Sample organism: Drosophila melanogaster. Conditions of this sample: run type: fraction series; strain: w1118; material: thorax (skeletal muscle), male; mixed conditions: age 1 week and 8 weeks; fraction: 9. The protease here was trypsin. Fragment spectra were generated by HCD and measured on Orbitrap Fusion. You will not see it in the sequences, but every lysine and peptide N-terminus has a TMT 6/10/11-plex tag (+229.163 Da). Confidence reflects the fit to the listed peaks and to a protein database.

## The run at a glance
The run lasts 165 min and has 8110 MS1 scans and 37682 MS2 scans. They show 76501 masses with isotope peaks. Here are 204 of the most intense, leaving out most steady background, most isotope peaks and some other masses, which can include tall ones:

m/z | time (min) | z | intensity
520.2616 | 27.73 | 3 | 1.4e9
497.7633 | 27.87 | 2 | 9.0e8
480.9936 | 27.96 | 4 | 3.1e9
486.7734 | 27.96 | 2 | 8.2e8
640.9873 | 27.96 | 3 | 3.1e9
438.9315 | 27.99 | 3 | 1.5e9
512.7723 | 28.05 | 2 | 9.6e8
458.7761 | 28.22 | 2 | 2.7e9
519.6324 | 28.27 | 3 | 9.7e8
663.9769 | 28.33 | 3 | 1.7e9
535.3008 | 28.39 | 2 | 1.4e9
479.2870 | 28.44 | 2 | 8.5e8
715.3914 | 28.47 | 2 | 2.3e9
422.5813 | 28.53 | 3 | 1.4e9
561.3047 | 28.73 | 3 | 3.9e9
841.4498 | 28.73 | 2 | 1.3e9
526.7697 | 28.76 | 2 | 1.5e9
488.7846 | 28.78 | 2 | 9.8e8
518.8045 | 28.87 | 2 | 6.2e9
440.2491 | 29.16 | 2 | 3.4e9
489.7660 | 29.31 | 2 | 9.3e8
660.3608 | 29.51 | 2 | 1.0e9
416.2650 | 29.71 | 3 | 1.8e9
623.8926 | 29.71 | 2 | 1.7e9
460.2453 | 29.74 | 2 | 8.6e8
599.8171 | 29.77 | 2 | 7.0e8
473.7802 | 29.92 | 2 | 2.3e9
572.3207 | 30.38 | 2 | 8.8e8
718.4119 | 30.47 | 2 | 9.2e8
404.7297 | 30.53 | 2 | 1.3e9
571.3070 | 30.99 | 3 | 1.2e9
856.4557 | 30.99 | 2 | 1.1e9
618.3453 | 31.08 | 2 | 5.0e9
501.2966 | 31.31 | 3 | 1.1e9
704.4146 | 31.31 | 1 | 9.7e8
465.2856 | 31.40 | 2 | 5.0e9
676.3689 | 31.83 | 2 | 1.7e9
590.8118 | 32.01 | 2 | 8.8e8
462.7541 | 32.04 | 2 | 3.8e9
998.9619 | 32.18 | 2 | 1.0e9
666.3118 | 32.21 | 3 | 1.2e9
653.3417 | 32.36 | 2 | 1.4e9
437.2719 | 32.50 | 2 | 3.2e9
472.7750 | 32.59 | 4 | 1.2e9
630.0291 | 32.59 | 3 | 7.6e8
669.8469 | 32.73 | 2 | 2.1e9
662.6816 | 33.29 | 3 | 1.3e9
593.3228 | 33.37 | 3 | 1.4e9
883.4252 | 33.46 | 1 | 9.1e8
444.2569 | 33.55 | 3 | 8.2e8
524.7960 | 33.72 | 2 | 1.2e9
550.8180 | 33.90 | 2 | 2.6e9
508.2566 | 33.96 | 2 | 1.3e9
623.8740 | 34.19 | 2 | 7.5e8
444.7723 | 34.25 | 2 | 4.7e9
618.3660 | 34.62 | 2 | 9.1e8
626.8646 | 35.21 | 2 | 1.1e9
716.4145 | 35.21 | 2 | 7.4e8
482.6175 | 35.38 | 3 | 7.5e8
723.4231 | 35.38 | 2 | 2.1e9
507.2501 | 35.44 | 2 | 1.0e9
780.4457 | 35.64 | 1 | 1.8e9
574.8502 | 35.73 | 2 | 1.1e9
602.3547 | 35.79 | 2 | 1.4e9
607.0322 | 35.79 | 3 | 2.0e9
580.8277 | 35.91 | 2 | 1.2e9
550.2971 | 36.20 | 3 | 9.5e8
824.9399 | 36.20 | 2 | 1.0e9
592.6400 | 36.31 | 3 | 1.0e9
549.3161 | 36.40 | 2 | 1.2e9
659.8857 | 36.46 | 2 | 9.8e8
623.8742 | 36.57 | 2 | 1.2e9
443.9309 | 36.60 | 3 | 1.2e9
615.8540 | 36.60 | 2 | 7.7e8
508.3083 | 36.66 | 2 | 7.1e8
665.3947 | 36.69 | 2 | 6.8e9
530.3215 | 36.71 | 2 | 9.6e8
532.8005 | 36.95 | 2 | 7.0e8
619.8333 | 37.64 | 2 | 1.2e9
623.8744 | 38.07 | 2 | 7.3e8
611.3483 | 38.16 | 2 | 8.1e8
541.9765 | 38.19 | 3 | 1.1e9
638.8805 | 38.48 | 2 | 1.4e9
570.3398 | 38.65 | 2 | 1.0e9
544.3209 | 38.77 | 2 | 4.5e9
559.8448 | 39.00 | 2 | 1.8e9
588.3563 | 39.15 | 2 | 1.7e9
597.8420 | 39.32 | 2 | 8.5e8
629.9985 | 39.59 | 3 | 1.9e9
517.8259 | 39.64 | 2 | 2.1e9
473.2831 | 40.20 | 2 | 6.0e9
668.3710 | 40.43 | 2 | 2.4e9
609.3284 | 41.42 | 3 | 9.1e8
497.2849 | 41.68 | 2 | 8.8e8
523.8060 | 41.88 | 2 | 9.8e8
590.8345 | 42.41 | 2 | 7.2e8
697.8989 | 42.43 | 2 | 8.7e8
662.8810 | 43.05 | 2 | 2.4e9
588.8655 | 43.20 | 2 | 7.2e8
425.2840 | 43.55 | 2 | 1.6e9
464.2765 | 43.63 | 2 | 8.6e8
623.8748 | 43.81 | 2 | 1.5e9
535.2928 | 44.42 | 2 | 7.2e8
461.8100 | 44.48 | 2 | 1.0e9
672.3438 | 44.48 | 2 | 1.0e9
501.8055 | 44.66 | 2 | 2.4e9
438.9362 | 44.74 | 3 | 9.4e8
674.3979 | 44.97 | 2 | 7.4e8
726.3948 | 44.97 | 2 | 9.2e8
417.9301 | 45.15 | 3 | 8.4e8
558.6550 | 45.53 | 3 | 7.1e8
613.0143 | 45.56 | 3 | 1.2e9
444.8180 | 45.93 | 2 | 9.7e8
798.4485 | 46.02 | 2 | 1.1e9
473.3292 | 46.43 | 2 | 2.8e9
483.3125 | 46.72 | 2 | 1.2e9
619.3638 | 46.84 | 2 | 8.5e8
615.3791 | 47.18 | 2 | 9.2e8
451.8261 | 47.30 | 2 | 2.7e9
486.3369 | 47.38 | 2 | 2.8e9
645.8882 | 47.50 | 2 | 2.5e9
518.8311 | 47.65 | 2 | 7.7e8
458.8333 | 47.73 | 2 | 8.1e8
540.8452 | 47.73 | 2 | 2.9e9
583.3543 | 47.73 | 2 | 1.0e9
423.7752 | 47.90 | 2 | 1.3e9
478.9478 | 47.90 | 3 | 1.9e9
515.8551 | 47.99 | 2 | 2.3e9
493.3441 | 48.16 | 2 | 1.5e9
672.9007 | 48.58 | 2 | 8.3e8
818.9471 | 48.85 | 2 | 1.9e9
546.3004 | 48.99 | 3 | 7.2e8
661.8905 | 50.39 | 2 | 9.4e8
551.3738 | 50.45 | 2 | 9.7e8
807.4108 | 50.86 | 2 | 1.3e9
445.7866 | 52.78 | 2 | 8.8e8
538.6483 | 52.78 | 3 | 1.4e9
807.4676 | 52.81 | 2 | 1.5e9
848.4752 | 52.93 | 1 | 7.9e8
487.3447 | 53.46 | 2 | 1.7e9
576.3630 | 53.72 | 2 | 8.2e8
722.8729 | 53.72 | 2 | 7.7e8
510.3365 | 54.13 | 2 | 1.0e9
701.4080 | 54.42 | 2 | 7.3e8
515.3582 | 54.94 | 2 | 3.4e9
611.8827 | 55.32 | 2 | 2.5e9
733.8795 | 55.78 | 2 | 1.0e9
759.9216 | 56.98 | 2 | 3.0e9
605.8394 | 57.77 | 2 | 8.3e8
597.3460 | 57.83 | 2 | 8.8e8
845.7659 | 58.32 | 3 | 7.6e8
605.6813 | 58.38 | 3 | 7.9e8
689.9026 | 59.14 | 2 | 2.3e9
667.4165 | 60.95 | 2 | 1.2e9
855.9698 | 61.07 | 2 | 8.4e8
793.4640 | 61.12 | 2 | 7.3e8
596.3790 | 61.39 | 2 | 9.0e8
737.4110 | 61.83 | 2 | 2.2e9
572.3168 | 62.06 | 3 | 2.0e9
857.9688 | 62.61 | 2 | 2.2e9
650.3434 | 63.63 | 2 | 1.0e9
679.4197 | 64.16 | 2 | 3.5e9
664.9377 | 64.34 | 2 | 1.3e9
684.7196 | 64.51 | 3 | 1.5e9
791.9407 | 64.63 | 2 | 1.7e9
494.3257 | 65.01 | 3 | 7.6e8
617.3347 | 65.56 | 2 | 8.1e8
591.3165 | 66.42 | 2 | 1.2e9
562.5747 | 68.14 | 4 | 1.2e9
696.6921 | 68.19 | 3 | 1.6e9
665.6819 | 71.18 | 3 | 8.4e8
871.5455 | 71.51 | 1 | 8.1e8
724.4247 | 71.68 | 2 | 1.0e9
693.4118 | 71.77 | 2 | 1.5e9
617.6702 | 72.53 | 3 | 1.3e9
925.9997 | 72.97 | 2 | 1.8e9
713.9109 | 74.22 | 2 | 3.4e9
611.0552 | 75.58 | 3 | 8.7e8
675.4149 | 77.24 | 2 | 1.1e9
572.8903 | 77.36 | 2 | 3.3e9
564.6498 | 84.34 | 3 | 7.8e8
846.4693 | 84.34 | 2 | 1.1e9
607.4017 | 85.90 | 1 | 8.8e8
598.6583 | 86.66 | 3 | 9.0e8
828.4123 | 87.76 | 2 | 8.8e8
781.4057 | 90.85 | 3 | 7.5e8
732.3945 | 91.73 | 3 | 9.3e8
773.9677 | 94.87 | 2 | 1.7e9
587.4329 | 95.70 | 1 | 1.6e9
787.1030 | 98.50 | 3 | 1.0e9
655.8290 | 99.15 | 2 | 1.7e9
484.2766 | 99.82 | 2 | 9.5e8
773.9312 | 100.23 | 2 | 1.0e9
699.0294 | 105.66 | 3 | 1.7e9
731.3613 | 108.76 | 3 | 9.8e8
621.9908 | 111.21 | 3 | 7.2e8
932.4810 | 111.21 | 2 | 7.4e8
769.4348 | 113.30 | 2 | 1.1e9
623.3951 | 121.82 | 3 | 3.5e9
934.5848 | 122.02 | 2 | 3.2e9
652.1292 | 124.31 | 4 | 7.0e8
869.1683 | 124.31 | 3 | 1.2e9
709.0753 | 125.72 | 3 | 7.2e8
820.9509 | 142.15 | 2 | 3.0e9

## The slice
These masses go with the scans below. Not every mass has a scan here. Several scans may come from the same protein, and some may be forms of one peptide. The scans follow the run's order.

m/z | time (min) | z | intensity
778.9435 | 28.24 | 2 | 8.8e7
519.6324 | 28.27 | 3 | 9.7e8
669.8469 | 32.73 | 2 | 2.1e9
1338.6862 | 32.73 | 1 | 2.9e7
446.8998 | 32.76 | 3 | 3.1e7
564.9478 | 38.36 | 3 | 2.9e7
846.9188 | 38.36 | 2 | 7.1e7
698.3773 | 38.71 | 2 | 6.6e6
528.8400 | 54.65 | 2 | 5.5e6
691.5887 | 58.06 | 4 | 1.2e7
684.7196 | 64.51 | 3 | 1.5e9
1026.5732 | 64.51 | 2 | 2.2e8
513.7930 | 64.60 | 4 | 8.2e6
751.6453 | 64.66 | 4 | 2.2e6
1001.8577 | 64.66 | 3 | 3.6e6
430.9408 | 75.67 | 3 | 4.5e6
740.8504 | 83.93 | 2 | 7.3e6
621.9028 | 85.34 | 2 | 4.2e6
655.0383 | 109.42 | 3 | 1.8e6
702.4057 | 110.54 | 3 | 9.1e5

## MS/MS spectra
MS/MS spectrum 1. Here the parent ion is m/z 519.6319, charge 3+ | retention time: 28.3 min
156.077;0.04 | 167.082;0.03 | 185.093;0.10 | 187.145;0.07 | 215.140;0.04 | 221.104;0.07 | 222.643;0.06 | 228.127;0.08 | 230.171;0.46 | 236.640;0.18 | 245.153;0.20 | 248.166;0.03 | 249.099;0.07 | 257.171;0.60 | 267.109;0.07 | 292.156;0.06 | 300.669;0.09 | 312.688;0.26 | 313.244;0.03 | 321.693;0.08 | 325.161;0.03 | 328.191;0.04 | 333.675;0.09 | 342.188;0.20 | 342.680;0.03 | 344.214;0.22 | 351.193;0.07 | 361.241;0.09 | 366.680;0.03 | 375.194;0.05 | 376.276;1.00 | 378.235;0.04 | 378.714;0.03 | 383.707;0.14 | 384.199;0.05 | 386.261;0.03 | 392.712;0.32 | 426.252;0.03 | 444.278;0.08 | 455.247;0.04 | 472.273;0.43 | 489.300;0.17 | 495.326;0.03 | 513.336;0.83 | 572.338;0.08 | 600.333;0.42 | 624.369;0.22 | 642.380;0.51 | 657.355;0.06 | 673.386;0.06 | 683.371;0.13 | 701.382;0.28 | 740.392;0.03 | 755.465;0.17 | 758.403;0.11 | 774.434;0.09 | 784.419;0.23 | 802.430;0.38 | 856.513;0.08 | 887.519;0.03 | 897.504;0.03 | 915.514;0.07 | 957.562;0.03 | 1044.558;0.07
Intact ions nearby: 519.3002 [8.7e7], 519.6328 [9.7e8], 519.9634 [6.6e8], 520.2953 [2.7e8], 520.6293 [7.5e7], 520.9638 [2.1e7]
Identified fragments: 376.276 is y1 +K, 513.336 is y2 +H, 257.171 is y2++, 642.380 is y3 +E, 321.693 is y3++, 755.465 is y4 +I, 378.235 is y4++, 856.513 is y5 +T, 957.562 is y6 +T, 344.214 is b1 +N, 472.273 is b2 +Q, 600.333 is b3 +Q, 701.382 is b4 +T, 802.430 is b5 +T, 915.514 is b6 +I, 1044.558 is b7 +E, 495.326 is y2-H2O, 624.369 is y3-H2O, 312.688 is y3-H2O++, 455.247 is b2-NH3, 683.371 is b4-H2O, 784.419 is b5-H2O, 897.504 is b6-H2O, 444.278 is a2, 572.338 is a3, 673.386 is a4, 774.434 is a5, 887.519 is a6, 187.145 is int TI-CO, 215.140 is int TI, 249.099 is int EH-H2O, 267.109 is int EH, 230.171 is tag ion
Proposed sequence: NQQTTIEHK (99%)
Protein: Small ribosomal subunit protein eS7 (RpS7, Q9VA91)

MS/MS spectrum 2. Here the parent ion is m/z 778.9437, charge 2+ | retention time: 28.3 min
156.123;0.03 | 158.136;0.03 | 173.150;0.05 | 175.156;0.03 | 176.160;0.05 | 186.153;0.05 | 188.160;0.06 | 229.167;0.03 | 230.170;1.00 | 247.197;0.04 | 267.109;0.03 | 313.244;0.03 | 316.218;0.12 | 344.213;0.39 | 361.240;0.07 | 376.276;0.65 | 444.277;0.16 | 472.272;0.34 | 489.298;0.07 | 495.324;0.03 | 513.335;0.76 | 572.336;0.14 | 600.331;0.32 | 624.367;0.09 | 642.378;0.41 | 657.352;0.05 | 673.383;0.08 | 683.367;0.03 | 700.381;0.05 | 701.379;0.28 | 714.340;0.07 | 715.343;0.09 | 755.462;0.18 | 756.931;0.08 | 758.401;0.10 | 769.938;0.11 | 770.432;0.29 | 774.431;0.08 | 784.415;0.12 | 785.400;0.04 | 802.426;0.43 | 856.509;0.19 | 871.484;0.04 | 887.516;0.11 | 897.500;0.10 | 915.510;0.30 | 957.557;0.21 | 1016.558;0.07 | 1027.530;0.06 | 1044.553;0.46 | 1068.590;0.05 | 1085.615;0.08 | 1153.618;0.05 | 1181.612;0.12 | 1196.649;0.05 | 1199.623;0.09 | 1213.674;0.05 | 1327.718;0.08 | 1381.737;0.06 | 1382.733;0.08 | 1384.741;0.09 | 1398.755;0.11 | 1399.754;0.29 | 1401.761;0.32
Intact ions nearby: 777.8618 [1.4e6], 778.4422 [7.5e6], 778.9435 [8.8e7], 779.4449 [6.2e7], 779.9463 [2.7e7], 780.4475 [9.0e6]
Same neutral mass as scan 1, at another charge and at about the same time. Shared peaks include scan 1's b6, b7, y1, y2, y3, y4, y5 and y6.
Identified fragments: 376.276 is y1 +K, 513.335 is y2 +H, 642.378 is y3 +E, 755.462 is y4 +I, 856.509 is y5 +T, 957.557 is y6 +T, 1085.615 is y7 +Q, 1213.674 is y8 +Q, 344.213 is b1 +N, 472.272 is b2 +Q, 600.331 is b3 +Q, 701.379 is b4 +T, 802.426 is b5 +T, 915.510 is b6 +I, 1044.553 is b7 +E, 1181.612 is b8 +H, 495.324 is y2-H2O, 624.367 is y3-H2O, 1068.590 is y7-NH3, 1196.649 is y8-NH3, 683.367 is b4-H2O, 784.415 is b5-H2O, 785.400 is b5-NH3, 897.500 is b6-H2O, 1027.530 is b7-NH3, 316.218 is a1, 444.277 is a2, 572.336 is a3, 673.383 is a4, 774.431 is a5, 887.516 is a6, 1016.558 is a7, 1153.618 is a8, 769.938 is precursor-H2O++, 770.432 is precursor-NH3++, 267.109 is int EH, 230.170 is tag ion
Proposed sequence: NQQTTIEHK (99%)
Protein: Small ribosomal subunit protein eS7 (RpS7, Q9VA91)

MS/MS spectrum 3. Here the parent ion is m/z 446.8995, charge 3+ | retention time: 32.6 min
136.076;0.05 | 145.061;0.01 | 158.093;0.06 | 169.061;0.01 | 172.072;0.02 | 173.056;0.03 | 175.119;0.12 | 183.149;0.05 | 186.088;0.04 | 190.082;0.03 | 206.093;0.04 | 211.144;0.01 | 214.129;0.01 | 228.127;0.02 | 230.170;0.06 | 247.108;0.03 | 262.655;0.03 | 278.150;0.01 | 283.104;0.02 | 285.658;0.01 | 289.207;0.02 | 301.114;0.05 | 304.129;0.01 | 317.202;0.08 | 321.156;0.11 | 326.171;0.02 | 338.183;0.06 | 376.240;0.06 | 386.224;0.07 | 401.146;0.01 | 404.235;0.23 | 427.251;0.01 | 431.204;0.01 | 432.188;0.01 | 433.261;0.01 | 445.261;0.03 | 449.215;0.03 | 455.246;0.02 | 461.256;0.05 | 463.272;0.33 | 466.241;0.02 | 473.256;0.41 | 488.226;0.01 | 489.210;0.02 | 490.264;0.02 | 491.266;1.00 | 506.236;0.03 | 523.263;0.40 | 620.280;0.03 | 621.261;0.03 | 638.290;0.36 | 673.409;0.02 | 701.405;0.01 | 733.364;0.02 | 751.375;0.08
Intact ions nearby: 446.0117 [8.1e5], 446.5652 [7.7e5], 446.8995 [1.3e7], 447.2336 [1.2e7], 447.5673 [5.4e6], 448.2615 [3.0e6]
Identified fragments: 175.119 is y1 +R, 338.183 is y2 +Y, 466.241 is y3 +Q, 523.263 is y4 +G, 638.290 is y5 +D, 751.375 is y6 +L, 317.202 is b1 +S, 404.235 is b2 +S, 491.266 is b3 +S, 701.405 is b5 +PL, 158.093 is y1-NH3, 321.156 is y2-NH3, 449.215 is y3-NH3, 506.236 is y4-NH3, 620.280 is y5-H2O, 621.261 is y5-NH3, 733.364 is y6-H2O, 386.224 is b2-H2O, 473.256 is b3-H2O, 289.207 is a1, 376.240 is a2, 463.272 is a3, 673.409 is a5, 145.061 is int DG-CO, 173.056 is int DG, 183.149 is int PL-CO, 186.088 is int GQ, 211.144 is int PL, 301.114 is int DGQ, 326.171 is int PLD, 136.076 is imm. Y, 230.170 is tag ion
Proposed sequence: SSSPLDGQYR (99%)
Protein: Paramyosin, short form (Prm, P35416)

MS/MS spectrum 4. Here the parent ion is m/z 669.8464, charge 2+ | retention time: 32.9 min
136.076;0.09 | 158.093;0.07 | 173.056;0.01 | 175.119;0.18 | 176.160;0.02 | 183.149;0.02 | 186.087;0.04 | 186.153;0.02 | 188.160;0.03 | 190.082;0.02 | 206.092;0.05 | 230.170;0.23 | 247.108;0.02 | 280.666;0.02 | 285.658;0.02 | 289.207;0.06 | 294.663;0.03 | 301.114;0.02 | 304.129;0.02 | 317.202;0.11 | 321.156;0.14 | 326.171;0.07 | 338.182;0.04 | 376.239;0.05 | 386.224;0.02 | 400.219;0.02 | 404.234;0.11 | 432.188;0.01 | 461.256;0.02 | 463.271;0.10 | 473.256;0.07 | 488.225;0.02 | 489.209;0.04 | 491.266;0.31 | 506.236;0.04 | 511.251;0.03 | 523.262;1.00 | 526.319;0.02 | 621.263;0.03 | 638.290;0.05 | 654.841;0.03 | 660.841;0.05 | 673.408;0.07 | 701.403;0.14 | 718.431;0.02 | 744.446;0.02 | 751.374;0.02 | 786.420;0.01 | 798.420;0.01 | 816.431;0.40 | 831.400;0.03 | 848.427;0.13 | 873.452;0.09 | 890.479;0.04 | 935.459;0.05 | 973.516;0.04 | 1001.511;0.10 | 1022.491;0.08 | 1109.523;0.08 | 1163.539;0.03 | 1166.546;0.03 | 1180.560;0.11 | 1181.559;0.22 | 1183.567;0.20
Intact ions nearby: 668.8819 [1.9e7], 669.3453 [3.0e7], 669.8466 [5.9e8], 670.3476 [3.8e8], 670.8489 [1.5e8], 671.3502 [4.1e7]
The same neutral mass as scan 3, in a different charge state and at about the same time. Recurring here: scan 3's b2, b3, b5, y1, y2, y4, y5 and y6.
Identified fragments: 175.119 is y1 +R, 338.182 is y2 +Y, 523.262 is y4 +GQ, 638.290 is y5 +D, 751.374 is y6 +L, 848.427 is y7 +P, 935.459 is y8 +S, 1022.491 is y9 +S, 317.202 is b1 +S, 404.234 is b2 +S, 491.266 is b3 +S, 701.403 is b5 +PL, 816.431 is b6 +D, 873.452 is b7 +G, 1001.511 is b8 +Q, 158.093 is y1-NH3, 321.156 is y2-NH3, 506.236 is y4-NH3, 621.263 is y5-NH3, 831.400 is y7-NH3, 386.224 is b2-H2O, 473.256 is b3-H2O, 798.420 is b6-H2O, 289.207 is a1, 376.239 is a2, 463.271 is a3, 673.408 is a5, 973.516 is a8, 660.841 is precursor-H2O++, 173.056 is int DG, 186.087 is int GQ, 301.114 is int DGQ, 326.171 is int PLD, 511.251 is int PLDGQ, 136.076 is imm. Y, 230.170 is tag ion
Proposed sequence: SSSPLDGQYR (99%)
Protein: Paramyosin, short form (Prm, P35416)

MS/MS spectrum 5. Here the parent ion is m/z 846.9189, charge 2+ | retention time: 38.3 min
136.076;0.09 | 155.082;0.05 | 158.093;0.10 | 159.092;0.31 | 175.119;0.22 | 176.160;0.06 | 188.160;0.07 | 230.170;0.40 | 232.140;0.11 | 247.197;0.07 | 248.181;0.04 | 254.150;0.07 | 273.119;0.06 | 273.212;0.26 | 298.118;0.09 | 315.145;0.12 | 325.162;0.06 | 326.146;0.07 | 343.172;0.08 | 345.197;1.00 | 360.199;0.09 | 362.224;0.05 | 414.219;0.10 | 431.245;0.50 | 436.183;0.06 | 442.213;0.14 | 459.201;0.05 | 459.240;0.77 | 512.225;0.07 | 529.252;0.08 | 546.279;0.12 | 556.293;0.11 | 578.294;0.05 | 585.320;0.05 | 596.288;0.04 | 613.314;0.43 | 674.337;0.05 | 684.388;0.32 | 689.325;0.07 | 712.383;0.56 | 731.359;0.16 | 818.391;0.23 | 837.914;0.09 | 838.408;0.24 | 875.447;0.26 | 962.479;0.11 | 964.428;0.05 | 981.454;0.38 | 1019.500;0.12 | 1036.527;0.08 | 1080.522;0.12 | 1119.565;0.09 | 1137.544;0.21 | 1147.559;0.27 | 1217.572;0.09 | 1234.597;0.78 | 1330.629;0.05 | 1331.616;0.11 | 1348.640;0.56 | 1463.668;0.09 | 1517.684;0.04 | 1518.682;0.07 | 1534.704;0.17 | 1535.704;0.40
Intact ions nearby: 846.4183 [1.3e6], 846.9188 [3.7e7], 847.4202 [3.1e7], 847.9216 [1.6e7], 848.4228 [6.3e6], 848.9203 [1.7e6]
Identified fragments: 175.119 is y1 +R, 232.140 is y2 +G, 360.199 is y3 +Q, 546.279 is y4 +W, 674.337 is y5 +Q, 731.359 is y6 +G, 818.391 is y7 +S, 981.454 is y8 +Y, 1080.522 is y9 +V, 1137.544 is y10 +G, 1234.597 is y11 +P, 1348.640 is y12 +N, 345.197 is b1 +D, 459.240 is b2 +N, 556.293 is b3 +P, 613.314 is b4 +G, 712.383 is b5 +V, 875.447 is b6 +Y, 962.479 is b7 +S, 1019.500 is b8 +G, 1147.559 is b9 +Q, 158.093 is y1-NH3, 343.172 is y3-NH3, 529.252 is y4-NH3, 964.428 is y8-NH3, 1217.572 is y11-NH3, 1330.629 is y12-H2O, 1331.616 is y12-NH3, 442.213 is b2-NH3, 596.288 is b4-NH3, 431.245 is a2, 585.320 is a4, 684.388 is a5, 1119.565 is a9, 837.914 is precursor-H2O++, 838.408 is precursor-NH3++, 155.082 is int PG, 254.150 is int PGV, 273.119 is int SGQ, 315.145 is int QW, 436.183 is int YSGQ, 459.201 is int SGQW, 136.076 is imm. Y, 159.092 is imm. W, 230.170 is tag ion
Proposed sequence: DNPGVYSGQWQGR (99%)
Protein: aldehyde dehydrogenase (NAD(+)) (Aldh7A1, Q8SXQ1)

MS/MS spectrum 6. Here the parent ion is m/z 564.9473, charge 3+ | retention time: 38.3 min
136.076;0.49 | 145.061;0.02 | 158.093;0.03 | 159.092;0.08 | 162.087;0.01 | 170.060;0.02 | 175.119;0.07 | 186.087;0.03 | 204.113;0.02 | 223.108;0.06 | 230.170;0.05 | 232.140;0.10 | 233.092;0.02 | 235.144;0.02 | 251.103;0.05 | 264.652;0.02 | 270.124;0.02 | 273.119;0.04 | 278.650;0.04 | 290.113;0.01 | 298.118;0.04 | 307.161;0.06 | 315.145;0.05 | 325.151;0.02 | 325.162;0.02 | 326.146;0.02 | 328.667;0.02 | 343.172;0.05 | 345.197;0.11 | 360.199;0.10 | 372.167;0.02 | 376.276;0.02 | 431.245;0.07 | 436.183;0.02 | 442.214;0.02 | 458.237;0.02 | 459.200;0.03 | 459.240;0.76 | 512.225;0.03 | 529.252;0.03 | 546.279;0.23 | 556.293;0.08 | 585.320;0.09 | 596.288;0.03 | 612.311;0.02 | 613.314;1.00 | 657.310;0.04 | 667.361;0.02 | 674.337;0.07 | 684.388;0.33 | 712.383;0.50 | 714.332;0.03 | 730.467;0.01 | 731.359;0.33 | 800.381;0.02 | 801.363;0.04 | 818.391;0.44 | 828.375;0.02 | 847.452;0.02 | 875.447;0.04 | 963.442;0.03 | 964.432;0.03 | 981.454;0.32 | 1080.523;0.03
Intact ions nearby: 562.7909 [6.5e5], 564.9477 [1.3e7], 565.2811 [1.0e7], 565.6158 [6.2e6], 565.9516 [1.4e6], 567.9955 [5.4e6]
The same neutral mass as scan 5, in a different charge state and at about the same time. The peaks in common include scan 5's y2, y3, y4, y5, y6, y7, y8 and y9.
Identified fragments: 175.119 is y1 +R, 232.140 is y2 +G, 360.199 is y3 +Q, 546.279 is y4 +W, 674.337 is y5 +Q, 731.359 is y6 +G, 818.391 is y7 +S, 981.454 is y8 +Y, 1080.523 is y9 +V, 345.197 is b1 +D, 459.240 is b2 +N, 556.293 is b3 +P, 613.314 is b4 +G, 712.383 is b5 +V, 875.447 is b6 +Y, 158.093 is y1-NH3, 343.172 is y3-NH3, 529.252 is y4-NH3, 657.310 is y5-NH3, 714.332 is y6-NH3, 800.381 is y7-H2O, 801.363 is y7-NH3, 963.442 is y8-H2O, 964.432 is y8-NH3, 442.214 is b2-NH3, 596.288 is b4-NH3, 431.245 is a2, 585.320 is a4, 684.388 is a5, 847.452 is a6, 145.061 is int SG, 186.087 is int GQ, 223.108 is int YS-CO, 233.092 is int YS-H2O, 251.103 is int YS, 273.119 is int SGQ, 315.145 is int QW, 372.167 is int GQW, 436.183 is int YSGQ, 459.200 is int SGQW, 136.076 is imm. Y, 159.092 is imm. W, 230.170 is tag ion
Proposed sequence: DNPGVYSGQWQGR (99%)
Protein: aldehyde dehydrogenase (NAD(+)) (Aldh7A1, Q8SXQ1)

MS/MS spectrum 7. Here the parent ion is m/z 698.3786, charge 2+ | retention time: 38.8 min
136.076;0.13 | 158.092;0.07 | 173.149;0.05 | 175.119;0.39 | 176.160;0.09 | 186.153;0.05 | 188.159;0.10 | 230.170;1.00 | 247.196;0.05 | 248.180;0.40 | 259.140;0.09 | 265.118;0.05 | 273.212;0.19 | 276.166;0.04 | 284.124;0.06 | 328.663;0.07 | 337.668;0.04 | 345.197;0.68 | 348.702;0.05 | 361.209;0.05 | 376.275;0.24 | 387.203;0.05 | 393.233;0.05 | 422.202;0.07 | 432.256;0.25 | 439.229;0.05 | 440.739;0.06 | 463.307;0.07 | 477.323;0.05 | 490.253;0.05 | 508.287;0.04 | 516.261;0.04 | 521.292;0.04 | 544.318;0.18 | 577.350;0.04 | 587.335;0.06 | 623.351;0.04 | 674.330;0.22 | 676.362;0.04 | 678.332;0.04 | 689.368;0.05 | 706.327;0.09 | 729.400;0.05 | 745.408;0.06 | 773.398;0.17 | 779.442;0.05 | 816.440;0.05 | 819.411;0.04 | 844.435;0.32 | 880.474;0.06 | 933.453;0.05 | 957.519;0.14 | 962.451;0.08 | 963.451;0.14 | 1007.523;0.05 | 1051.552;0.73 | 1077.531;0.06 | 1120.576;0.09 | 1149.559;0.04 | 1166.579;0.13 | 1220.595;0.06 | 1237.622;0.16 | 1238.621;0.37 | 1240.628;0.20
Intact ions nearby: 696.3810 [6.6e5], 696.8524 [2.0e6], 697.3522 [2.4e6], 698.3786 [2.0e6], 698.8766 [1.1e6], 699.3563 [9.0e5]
Identified fragments: 175.119 is y1 +R, 276.166 is y2 +T, 439.229 is y3 +Y, 623.351 is y5 +AL, 779.442 is y7 +GV, 1051.552 is y10 +GNT, 345.197 is b1 +D, 516.261 is b3 +GN, 674.330 is b5 +TG, 773.398 is b6 +V, 844.435 is b7 +A, 957.519 is b8 +L, 1120.576 is b9 +Y, 158.092 is y1-NH3, 259.140 is y2-NH3, 422.202 is y3-NH3, 745.408 is a6, 816.440 is a7, 689.368 is precursor-H2O++, 265.118 is int YT, 136.076 is imm. Y, 230.170 is tag ion
Proposed sequence: DGNTGVALYTR (99%)
Protein: Heat shock protein 75 kDa, mitochondrial (Trap1, A1Z6L9)

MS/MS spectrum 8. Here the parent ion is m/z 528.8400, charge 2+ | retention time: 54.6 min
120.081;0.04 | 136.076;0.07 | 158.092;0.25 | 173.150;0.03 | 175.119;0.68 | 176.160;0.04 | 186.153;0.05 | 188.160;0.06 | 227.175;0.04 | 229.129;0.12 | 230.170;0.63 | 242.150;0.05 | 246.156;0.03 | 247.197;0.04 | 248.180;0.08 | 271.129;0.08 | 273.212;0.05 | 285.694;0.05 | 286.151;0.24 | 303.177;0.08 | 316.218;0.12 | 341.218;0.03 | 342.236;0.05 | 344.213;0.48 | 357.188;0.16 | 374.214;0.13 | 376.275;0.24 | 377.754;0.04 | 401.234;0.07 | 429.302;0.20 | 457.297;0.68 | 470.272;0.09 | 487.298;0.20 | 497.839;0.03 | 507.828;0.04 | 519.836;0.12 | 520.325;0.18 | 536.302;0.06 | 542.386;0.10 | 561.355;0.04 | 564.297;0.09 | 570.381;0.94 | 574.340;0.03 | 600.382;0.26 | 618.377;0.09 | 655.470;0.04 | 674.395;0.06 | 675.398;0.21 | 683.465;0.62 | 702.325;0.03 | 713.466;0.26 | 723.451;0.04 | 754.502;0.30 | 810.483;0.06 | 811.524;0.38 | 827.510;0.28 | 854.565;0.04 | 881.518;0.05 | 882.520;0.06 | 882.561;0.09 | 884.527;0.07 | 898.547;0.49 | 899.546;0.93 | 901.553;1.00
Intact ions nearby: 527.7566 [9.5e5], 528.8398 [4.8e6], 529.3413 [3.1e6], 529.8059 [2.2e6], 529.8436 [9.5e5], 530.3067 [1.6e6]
Identified fragments: 175.119 is y1 +R, 246.156 is y2 +A, 303.177 is y3 +G, 374.214 is y4 +A, 487.298 is y5 +L, 600.382 is y6 +I, 713.466 is y7 +L, 344.213 is b1 +N, 457.297 is b2 +L, 570.381 is b3 +I, 683.465 is b4 +L, 754.502 is b5 +A, 811.524 is b6 +G, 882.561 is b7 +A, 158.092 is y1-NH3, 229.129 is y2-NH3, 286.151 is y3-NH3, 357.188 is y4-NH3, 470.272 is y5-NH3, 316.218 is a1, 429.302 is a2, 542.386 is a3, 655.470 is a4, 854.565 is a7, 519.836 is precursor-H2O++, 520.325 is precursor-NH3++, 227.175 is int LI, 242.150 is int LAG, 230.170 is tag ion
Proposed sequence: NLILAGAR (99%)
Protein: Uncharacterized protein, isoform C (BEST:GM10035, Q7PLP5)

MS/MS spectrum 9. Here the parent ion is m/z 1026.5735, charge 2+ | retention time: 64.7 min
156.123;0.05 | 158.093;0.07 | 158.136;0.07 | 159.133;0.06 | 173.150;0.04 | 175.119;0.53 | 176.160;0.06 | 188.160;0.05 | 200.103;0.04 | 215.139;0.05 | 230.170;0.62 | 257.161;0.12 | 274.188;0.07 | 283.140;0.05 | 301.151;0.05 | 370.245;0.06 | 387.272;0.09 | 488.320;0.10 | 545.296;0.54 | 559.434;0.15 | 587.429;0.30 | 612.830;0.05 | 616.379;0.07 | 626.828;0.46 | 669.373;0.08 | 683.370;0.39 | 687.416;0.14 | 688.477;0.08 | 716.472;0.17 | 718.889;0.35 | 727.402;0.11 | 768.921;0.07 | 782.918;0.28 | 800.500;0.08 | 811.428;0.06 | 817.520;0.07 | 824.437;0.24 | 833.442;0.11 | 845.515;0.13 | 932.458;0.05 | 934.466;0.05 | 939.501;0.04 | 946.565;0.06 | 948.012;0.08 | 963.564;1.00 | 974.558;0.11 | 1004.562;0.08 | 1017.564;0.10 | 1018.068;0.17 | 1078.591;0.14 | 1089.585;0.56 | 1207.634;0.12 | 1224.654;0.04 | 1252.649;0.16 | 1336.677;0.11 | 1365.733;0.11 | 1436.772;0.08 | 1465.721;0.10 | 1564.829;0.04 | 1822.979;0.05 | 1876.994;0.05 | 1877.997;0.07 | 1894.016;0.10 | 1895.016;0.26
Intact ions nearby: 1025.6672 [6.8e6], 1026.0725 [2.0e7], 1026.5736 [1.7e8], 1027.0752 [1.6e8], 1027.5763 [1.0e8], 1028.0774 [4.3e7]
Identified fragments: 175.119 is y1 +R, 274.188 is y2 +V, 387.272 is y3 +L, 488.320 is y4 +T, 616.379 is y5 +Q, 687.416 is y6 +A, 800.500 is y7 +I, 963.564 is y8 +Y, 1078.591 is y9 +D, 1207.634 is y10 +E, 1336.677 is y11 +E, 1465.721 is y12 +E, 587.429 is b1 +K, 716.472 is b2 +E, 845.515 is b3 +E, 974.558 is b4 +E, 1089.585 is b5 +D, 1252.649 is b6 +Y, 626.828 is b6++, 1365.733 is b7 +I, 683.370 is b7++, 1436.772 is b8 +A, 718.889 is b8++, 1564.829 is b9 +Q, 782.918 is b9++, 833.442 is b10++ +T, 158.093 is y1-NH3, 257.161 is y2-NH3, 370.245 is y3-NH3, 824.437 is b10-H2O++, 559.434 is a1, 688.477 is a2, 817.520 is a3, 946.565 is a4, 1224.654 is a6, 1017.564 is precursor-H2O++, 1018.068 is precursor-NH3++, 200.103 is int AQ, 215.139 is int TL, 283.140 is int AQT-H2O, 301.151 is int AQT, 230.170 is tag ion
Proposed sequence: KEEEDYIAQTLVR (99%)
Protein: Paramyosin, short form (Prm, P35416)

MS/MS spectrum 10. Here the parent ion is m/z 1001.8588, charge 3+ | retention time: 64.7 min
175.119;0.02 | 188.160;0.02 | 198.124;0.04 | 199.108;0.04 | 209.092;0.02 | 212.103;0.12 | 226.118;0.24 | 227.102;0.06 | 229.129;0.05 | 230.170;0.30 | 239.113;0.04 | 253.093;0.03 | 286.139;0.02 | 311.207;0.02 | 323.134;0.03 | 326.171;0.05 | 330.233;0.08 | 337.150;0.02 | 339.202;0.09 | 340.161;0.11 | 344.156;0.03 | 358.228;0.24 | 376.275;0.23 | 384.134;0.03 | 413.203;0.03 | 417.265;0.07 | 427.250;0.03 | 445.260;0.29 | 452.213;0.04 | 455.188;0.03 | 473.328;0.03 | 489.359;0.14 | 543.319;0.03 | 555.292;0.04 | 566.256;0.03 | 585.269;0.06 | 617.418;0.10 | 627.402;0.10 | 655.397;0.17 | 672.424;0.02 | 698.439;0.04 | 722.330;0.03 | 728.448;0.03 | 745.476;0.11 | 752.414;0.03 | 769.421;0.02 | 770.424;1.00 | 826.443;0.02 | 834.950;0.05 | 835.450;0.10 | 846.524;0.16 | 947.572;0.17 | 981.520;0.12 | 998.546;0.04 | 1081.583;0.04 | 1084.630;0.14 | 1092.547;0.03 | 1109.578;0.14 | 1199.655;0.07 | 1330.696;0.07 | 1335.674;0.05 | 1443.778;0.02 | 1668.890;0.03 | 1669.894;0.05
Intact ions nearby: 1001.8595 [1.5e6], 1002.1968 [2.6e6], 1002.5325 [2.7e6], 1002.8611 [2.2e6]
Identified fragments: 376.275 is y1 +K, 489.359 is y2 +L, 617.418 is y3 +Q, 745.476 is y4 +Q, 846.524 is y5 +T, 947.572 is y6 +T, 1084.630 is y7 +H, 1199.655 is y8 +D, 1330.696 is y9 +M, 1443.778 is y10 +I, 1668.890 is y12 +PQ, 834.950 is y12++, 358.228 is b1 +Q, 445.260 is b2 +S, 655.397 is b4 +PI, 770.424 is b5 +D, 981.520 is b7 +PN, 1109.578 is b8 +Q, 1335.674 is b10 +PE, 728.448 is y4-NH3, 826.443 is y12-NH3++, 427.250 is b2-H2O, 752.414 is b5-H2O, 1092.547 is b8-NH3, 330.233 is a1, 417.265 is a2, 627.402 is a4, 1081.583 is a8, 198.124 is int QP-CO, 199.108 is int PE-CO, 209.092 is int PE-H2O, 212.103 is int PN, 226.118 is int QP, 227.102 is int PE, 239.113 is int HT, 253.093 is int DH, 326.171 is int PID, 339.202 is int PQI, 340.161 is int PNQ, 384.134 is int MDH, 413.203 is int SPID, 452.213 is int QPEP, 455.188 is int DPNQ, 566.256 is int PNQPE, 585.269 is int PQIMD, 722.330 is int PQIMDH, 230.170 is tag ion, 1669.894 is y12 M+1
Proposed sequence: QSPIDPNQPEPQIMDHTTQQLK (99%)
Protein: Acyl-coenzyme A oxidase 1 (Acox1, Q7KML2)

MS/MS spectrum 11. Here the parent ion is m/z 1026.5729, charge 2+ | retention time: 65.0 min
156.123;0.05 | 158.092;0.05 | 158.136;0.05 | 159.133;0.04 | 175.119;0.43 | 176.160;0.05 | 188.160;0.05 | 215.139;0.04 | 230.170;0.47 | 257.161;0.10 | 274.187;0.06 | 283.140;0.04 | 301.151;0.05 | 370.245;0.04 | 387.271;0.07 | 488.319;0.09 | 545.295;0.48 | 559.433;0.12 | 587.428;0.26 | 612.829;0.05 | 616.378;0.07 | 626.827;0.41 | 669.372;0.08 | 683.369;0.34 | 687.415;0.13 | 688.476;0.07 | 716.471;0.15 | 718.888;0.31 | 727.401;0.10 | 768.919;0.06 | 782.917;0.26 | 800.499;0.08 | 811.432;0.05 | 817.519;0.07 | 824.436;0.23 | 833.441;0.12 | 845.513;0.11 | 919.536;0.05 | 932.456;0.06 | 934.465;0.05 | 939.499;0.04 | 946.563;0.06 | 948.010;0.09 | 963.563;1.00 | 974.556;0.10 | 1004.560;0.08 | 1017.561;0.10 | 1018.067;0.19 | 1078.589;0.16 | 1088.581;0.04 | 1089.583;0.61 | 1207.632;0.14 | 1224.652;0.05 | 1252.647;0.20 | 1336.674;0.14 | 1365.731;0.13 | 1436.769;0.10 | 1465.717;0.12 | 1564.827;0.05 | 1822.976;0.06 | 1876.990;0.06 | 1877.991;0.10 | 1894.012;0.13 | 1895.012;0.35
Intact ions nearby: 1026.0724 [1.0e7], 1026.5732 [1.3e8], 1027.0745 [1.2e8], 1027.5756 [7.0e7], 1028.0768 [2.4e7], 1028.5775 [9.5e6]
The same precursor as scan 9 and at about the same time. Recurring here: scan 9's y5, y6, y7, y8, y9, y10, y11 and y12.
Identified fragments: 175.119 is y1 +R, 274.187 is y2 +V, 387.271 is y3 +L, 488.319 is y4 +T, 616.378 is y5 +Q, 687.415 is y6 +A, 800.499 is y7 +I, 963.563 is y8 +Y, 1078.589 is y9 +D, 1207.632 is y10 +E, 1336.674 is y11 +E, 1465.717 is y12 +E, 587.428 is b1 +K, 716.471 is b2 +E, 845.513 is b3 +E, 974.556 is b4 +E, 1089.583 is b5 +D, 1252.647 is b6 +Y, 626.827 is b6++, 1365.731 is b7 +I, 683.369 is b7++, 1436.769 is b8 +A, 718.888 is b8++, 1564.827 is b9 +Q, 782.917 is b9++, 833.441 is b10++ +T, 158.092 is y1-NH3, 257.161 is y2-NH3, 370.245 is y3-NH3, 824.436 is b10-H2O++, 559.433 is a1, 688.476 is a2, 817.519 is a3, 946.563 is a4, 1224.652 is a6, 1017.561 is precursor-H2O++, 1018.067 is precursor-NH3++, 215.139 is int TL, 283.140 is int AQT-H2O, 301.151 is int AQT, 230.170 is tag ion
Proposed sequence: KEEEDYIAQTLVR (99%)
Protein: Paramyosin, short form (Prm, P35416)

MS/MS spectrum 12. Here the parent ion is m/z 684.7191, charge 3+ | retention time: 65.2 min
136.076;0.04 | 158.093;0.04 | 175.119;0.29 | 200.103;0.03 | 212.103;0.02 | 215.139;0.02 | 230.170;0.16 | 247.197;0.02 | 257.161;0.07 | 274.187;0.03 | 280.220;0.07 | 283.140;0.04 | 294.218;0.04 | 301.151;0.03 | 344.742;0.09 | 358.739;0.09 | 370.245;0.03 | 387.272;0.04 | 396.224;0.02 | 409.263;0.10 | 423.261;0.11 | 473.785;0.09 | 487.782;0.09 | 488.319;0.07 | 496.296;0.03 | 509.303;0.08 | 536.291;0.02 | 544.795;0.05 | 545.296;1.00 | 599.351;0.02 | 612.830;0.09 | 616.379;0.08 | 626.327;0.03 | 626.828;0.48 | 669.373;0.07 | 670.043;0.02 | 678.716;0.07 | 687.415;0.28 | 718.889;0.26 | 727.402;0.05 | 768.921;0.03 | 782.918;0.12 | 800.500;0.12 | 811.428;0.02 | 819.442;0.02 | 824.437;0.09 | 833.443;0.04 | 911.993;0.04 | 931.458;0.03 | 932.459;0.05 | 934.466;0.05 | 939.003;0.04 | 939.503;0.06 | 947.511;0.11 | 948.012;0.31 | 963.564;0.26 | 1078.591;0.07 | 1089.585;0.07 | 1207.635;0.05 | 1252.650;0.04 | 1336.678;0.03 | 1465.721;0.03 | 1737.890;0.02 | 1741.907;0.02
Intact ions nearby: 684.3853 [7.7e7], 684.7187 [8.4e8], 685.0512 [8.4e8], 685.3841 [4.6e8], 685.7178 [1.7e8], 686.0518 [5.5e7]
Same neutral mass as scan 9, in a different charge state. The peaks in common include that scan's y5, y6, y7, y8, y9, y10, y11 and y12.
Identified fragments: 175.119 is y1 +R, 274.187 is y2 +V, 387.272 is y3 +L, 488.319 is y4 +T, 616.379 is y5 +Q, 687.415 is y6 +A, 800.500 is y7 +I, 963.564 is y8 +Y, 1078.591 is y9 +D, 1207.635 is y10 +E, 1336.678 is y11 +E, 1465.721 is y12 +E, 294.218 is b1++ +K, 358.739 is b2++ +E, 423.261 is b3++ +E, 487.782 is b4++ +E, 1089.585 is b5 +D, 545.296 is b5++, 1252.650 is b6 +Y, 626.828 is b6++, 718.889 is b8++ +IA, 782.918 is b9++ +Q, 833.443 is b10++ +T, 158.093 is y1-NH3, 257.161 is y2-NH3, 370.245 is y3-NH3, 599.351 is y5-NH3, 536.291 is b5-H2O++, 824.437 is b10-H2O++, 678.716 is precursor-H2O+++, 200.103 is int AQ, 215.139 is int TL, 283.140 is int AQT-H2O, 301.151 is int AQT, 136.076 is imm. Y, 230.170 is tag ion
Proposed sequence: KEEEDYIAQTLVR (99%)
Protein: Paramyosin, short form (Prm, P35416)

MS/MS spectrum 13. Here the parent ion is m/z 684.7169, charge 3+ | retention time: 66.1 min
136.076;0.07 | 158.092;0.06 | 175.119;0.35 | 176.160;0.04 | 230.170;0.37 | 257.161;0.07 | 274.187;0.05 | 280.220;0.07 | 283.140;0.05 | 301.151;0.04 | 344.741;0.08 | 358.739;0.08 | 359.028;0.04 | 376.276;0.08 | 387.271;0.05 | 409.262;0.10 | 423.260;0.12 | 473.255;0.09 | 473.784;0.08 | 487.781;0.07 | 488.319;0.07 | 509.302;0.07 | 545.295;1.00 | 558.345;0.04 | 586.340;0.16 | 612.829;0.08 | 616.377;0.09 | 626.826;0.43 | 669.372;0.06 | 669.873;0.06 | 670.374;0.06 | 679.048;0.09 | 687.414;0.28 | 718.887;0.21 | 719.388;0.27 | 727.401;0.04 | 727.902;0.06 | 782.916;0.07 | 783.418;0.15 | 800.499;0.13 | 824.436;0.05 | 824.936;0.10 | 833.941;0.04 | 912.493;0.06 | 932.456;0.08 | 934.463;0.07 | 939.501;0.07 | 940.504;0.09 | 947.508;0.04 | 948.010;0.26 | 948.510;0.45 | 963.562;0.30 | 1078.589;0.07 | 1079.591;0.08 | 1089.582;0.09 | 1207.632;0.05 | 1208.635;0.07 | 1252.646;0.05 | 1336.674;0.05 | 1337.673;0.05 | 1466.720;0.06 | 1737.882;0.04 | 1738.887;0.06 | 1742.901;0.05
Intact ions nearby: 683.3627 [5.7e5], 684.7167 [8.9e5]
Same neutral mass as scan 11, in a different charge state. The peaks in common include scan 11's y4, y5, y6, y7, y8, y9, y10 and y11.
Identified fragments: 175.119 is y1 +R, 274.187 is y2 +V, 387.271 is y3 +L, 488.319 is y4 +T, 616.377 is y5 +Q, 687.414 is y6 +A, 800.499 is y7 +I, 963.562 is y8 +Y, 1078.589 is y9 +D, 1207.632 is y10 +E, 1336.674 is y11 +E, 358.739 is b2++ +KE, 423.260 is b3++ +E, 487.781 is b4++ +E, 1089.582 is b5 +D, 545.295 is b5++, 1252.646 is b6 +Y, 626.826 is b6++, 718.887 is b8++ +IA, 782.916 is b9++ +Q, 158.092 is y1-NH3, 257.161 is y2-NH3, 824.436 is b10-H2O++, 679.048 is precursor-NH3+++, 283.140 is int AQT-H2O, 301.151 is int AQT, 136.076 is imm. Y, 230.170 is tag ion, 719.388 is b8++ M+1, 1079.591 is y9 M+1, 1208.635 is y10 M+1, 1337.673 is y11 M+1
Proposed sequence: KEEEDYIAQTLVR (99%)
Protein: Paramyosin, short form (Prm, P35416)

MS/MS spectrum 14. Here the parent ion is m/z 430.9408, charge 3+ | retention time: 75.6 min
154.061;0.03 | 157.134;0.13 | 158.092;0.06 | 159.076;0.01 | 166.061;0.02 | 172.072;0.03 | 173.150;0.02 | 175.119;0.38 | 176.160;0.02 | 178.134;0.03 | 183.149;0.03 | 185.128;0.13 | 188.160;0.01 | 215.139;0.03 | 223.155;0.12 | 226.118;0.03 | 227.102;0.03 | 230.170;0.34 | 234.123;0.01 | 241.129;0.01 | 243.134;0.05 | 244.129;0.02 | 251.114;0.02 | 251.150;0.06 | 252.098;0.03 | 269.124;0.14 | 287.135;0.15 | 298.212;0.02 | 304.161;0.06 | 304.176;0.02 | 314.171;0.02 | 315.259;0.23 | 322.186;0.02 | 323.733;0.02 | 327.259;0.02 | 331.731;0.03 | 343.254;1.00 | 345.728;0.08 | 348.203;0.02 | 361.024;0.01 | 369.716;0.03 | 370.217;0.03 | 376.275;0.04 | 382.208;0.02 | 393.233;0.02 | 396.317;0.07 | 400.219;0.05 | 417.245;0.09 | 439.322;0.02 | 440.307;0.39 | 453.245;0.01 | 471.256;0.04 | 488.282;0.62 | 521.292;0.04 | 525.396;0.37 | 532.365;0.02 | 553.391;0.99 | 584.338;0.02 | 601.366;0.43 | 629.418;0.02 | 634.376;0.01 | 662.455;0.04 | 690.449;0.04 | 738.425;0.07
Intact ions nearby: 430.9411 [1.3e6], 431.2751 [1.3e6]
Identified fragments: 175.119 is y1 +R, 304.161 is y2 +E, 417.245 is y3 +I, 488.282 is y4 +A, 601.366 is y5 +I, 738.425 is y6 +H, 369.716 is y6++, 343.254 is b1 +L, 440.307 is b2 +P, 553.391 is b3 +L, 690.449 is b4 +H, 345.728 is b4++, 158.092 is y1-NH3, 287.135 is y2-NH3, 400.219 is y3-NH3, 471.256 is y4-NH3, 584.338 is y5-NH3, 315.259 is a1, 525.396 is a3, 662.455 is a4, 157.134 is int IA-CO, 185.128 is int IA, 215.139 is int IE-CO, 223.155 is int LH-CO, 243.134 is int IE, 251.150 is int LH, 298.212 is int IAI, 314.171 is int AIE, 322.186 is int HIA, 348.203 is int PLH, 230.170 is tag ion
Proposed sequence: LPLHIAIER (99%)
Protein: Uncharacterized protein, isoform C (BEST:GM10035, Q7PLP5)

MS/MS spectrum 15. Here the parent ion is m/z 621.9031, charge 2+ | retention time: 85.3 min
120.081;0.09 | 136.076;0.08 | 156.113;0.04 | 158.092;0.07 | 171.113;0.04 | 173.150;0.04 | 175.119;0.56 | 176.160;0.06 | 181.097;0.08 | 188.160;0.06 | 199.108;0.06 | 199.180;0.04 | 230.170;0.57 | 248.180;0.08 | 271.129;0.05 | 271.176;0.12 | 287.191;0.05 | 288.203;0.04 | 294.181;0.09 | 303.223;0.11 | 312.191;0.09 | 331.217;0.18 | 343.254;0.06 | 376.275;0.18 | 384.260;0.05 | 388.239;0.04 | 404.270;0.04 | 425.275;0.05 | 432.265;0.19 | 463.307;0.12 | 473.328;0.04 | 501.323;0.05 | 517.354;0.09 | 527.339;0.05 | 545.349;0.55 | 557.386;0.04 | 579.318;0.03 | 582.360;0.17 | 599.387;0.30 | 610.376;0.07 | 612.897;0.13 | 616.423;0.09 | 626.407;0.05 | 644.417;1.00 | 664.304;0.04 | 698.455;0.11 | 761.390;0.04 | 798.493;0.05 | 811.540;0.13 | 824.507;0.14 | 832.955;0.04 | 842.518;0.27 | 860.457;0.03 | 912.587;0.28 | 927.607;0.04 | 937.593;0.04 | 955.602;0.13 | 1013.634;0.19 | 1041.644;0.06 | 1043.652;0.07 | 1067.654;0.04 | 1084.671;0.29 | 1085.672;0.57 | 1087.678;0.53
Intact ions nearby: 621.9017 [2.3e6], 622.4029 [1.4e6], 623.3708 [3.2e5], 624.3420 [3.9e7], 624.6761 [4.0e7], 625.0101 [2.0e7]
Identified fragments: 175.119 is y1 +R, 288.203 is y2 +I, 599.387 is y5 +PTL, 698.455 is y6 +V, 811.540 is y7 +L, 912.587 is y8 +T, 331.217 is b1 +T, 432.265 is b2 +T, 545.349 is b3 +L, 644.417 is b4 +V, 842.518 is b6 +PT, 955.602 is b7 +L, 158.092 is y1-NH3, 271.176 is y2-NH3, 384.260 is y3-NH3, 582.360 is y5-NH3, 527.339 is b3-H2O, 626.407 is b4-H2O, 824.507 is b6-H2O, 937.593 is b7-H2O, 303.223 is a1, 404.270 is a2, 517.354 is a3, 616.423 is a4, 927.607 is a7, 612.897 is precursor-H2O++, 171.113 is int PT-CO, 181.097 is int PT-H2O, 199.108 is int PT, 294.181 is int PTL-H2O, 312.191 is int PTL, 425.275 is int PTLI, 230.170 is tag ion
Proposed sequence: TTLVPTLIR (99%)
Protein: Uncharacterized protein, isoform C (BEST:GM10035, Q7PLP5)

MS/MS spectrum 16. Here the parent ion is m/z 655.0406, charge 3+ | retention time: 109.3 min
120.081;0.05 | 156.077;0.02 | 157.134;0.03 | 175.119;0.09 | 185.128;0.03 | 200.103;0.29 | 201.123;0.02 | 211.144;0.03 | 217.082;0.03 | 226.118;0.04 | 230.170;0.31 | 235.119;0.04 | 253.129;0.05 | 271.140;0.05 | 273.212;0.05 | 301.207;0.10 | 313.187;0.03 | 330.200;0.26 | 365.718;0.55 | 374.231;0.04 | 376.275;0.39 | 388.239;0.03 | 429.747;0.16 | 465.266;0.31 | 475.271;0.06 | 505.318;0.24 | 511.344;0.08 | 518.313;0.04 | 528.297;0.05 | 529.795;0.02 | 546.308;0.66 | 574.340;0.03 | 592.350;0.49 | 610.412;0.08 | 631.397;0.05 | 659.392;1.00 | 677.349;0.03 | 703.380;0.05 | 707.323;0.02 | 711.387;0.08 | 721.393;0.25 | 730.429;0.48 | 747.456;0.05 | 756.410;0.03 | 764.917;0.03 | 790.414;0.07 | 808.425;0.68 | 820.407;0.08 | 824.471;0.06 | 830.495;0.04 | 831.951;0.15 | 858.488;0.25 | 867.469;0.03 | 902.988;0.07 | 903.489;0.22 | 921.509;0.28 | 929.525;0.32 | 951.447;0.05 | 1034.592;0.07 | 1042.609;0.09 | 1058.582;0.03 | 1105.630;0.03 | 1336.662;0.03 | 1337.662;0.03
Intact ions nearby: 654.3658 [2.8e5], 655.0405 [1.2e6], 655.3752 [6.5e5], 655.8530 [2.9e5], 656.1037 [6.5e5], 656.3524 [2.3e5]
Identified fragments: 376.275 is y1 +K, 505.318 is y2 +E, 592.350 is y3 +S, 721.393 is y4 +E, 808.425 is y5 +S, 921.509 is y6 +L, 1034.592 is y7 +L, 1105.630 is y8 +A, 388.239 is b2 +SA, 475.271 is b3 +S, 546.308 is b4 +A, 659.392 is b5 +I, 730.429 is b6 +A, 858.488 is b7 +Q, 929.525 is b8 +A, 1042.609 is b9 +L, 574.340 is y3-H2O, 703.380 is y4-H2O, 790.414 is y5-H2O, 528.297 is b4-H2O, 518.313 is a4, 631.397 is a5, 830.495 is a7, 157.134 is int AI-CO, 185.128 is int AI, 200.103 is int AQ, 201.123 is int LS, 217.082 is int SE, 271.140 is int AQA, 313.187 is int IAQ, 230.170 is tag ion
Proposed sequence: SASAIAQALLSESEK (99%)
Protein: Paramyosin, short form (Prm, P35416)

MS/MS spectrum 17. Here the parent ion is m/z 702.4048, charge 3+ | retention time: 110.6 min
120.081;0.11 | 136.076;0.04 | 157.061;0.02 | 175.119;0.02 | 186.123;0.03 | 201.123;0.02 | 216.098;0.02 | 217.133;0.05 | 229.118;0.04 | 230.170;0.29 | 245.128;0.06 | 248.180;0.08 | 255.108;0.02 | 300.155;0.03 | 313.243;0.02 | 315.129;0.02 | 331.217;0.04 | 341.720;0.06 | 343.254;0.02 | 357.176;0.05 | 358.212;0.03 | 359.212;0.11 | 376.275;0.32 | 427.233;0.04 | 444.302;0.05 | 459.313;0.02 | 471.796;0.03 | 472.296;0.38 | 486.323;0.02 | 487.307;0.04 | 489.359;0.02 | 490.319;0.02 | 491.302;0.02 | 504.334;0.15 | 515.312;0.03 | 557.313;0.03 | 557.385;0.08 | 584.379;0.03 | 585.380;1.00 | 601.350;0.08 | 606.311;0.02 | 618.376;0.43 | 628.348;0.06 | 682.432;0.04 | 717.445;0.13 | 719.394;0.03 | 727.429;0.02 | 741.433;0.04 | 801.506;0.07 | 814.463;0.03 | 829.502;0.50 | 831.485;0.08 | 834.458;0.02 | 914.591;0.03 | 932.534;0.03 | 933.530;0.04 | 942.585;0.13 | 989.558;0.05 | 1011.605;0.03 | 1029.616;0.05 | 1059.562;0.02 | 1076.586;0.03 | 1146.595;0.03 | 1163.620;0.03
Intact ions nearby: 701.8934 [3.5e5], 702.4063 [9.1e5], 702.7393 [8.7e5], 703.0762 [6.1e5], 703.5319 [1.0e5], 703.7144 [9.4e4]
Identified fragments: 376.275 is y1 +K, 504.334 is y2 +Q, 618.376 is y3 +N, 717.445 is y4 +V, 831.485 is y5 +N, 932.534 is y6 +T, 989.558 is y7 +G, 1076.586 is y8 +S, 1163.620 is y9 +S, 359.212 is b1 +E, 472.296 is b2 +L, 585.380 is b3 +I, 682.432 is b4 +P, 829.502 is b5 +F, 942.585 is b6 +L, 1029.616 is b7 +S, 486.323 is y2-H2O, 487.307 is y2-NH3, 601.350 is y3-NH3, 814.463 is y5-NH3, 1059.562 is y8-NH3, 1146.595 is y9-NH3, 1011.605 is b7-H2O, 331.217 is a1, 444.302 is a2, 557.385 is a3, 801.506 is a5, 914.591 is a6, 201.123 is int LS, 216.098 is int TN, 217.133 is int PF-CO, 245.128 is int PF, 358.212 is int IPF, 120.081 is imm. F, 230.170 is tag ion, 933.530 is y6 M+1
Proposed sequence: ELIPFLSSGTNVNQK (99%)
Protein: Transcription-associated protein 1 (Nipped-A, Q8I8U7)

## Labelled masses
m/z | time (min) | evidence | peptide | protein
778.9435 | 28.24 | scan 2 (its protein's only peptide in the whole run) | NQQTTIEHK | RpS7 (rests on one peptide)
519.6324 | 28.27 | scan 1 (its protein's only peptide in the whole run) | NQQTTIEHK | RpS7 (rests on one peptide)
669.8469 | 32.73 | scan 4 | SSSPLDGQYR | Prm
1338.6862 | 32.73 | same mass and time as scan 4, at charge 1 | SSSPLDGQYR | Prm
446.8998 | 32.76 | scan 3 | SSSPLDGQYR | Prm
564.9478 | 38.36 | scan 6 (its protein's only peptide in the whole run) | DNPGVYSGQWQGR | Aldh7A1 (rests on one peptide)
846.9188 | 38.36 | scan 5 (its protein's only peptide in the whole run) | DNPGVYSGQWQGR | Aldh7A1 (rests on one peptide)
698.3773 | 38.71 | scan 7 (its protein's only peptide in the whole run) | DGNTGVALYTR | Trap1 (rests on one peptide)
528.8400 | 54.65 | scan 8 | NLILAGAR | Uncharacterized protein, isoform C (Q7PLP5)
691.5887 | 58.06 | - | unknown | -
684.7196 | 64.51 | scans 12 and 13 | KEEEDYIAQTLVR | Prm
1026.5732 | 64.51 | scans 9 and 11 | KEEEDYIAQTLVR | Prm
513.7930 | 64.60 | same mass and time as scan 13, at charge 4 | KEEEDYIAQTLVR | Prm
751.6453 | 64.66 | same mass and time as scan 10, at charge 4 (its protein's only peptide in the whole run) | QSPIDPNQPEPQIMDHTTQQLK | Acox1 (rests on one peptide)
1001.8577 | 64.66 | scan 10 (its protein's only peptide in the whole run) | QSPIDPNQPEPQIMDHTTQQLK | Acox1 (rests on one peptide)
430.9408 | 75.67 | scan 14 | LPLHIAIER | Uncharacterized protein, isoform C (Q7PLP5)
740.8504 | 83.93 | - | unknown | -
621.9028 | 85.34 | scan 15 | TTLVPTLIR | Uncharacterized protein, isoform C (Q7PLP5)
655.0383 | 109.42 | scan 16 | SASAIAQALLSESEK | Prm
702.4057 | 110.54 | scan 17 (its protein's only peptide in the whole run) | ELIPFLSSGTNVNQK | Nipped-A (rests on one peptide)

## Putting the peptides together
- Scans 3, 4, 9, 11, 12, 13 and 16: 3 peptides of Paramyosin, short form (Prm, P35416). These scans cover residues 176-190, 197-209 and 221-230 of its 640 residues.
- Scans 8, 14 and 15: 3 peptides of Uncharacterized protein, isoform C (BEST:GM10035, Q7PLP5). These scans cover residues 555-563, 876-883 and 893-901 of its 1124 residues.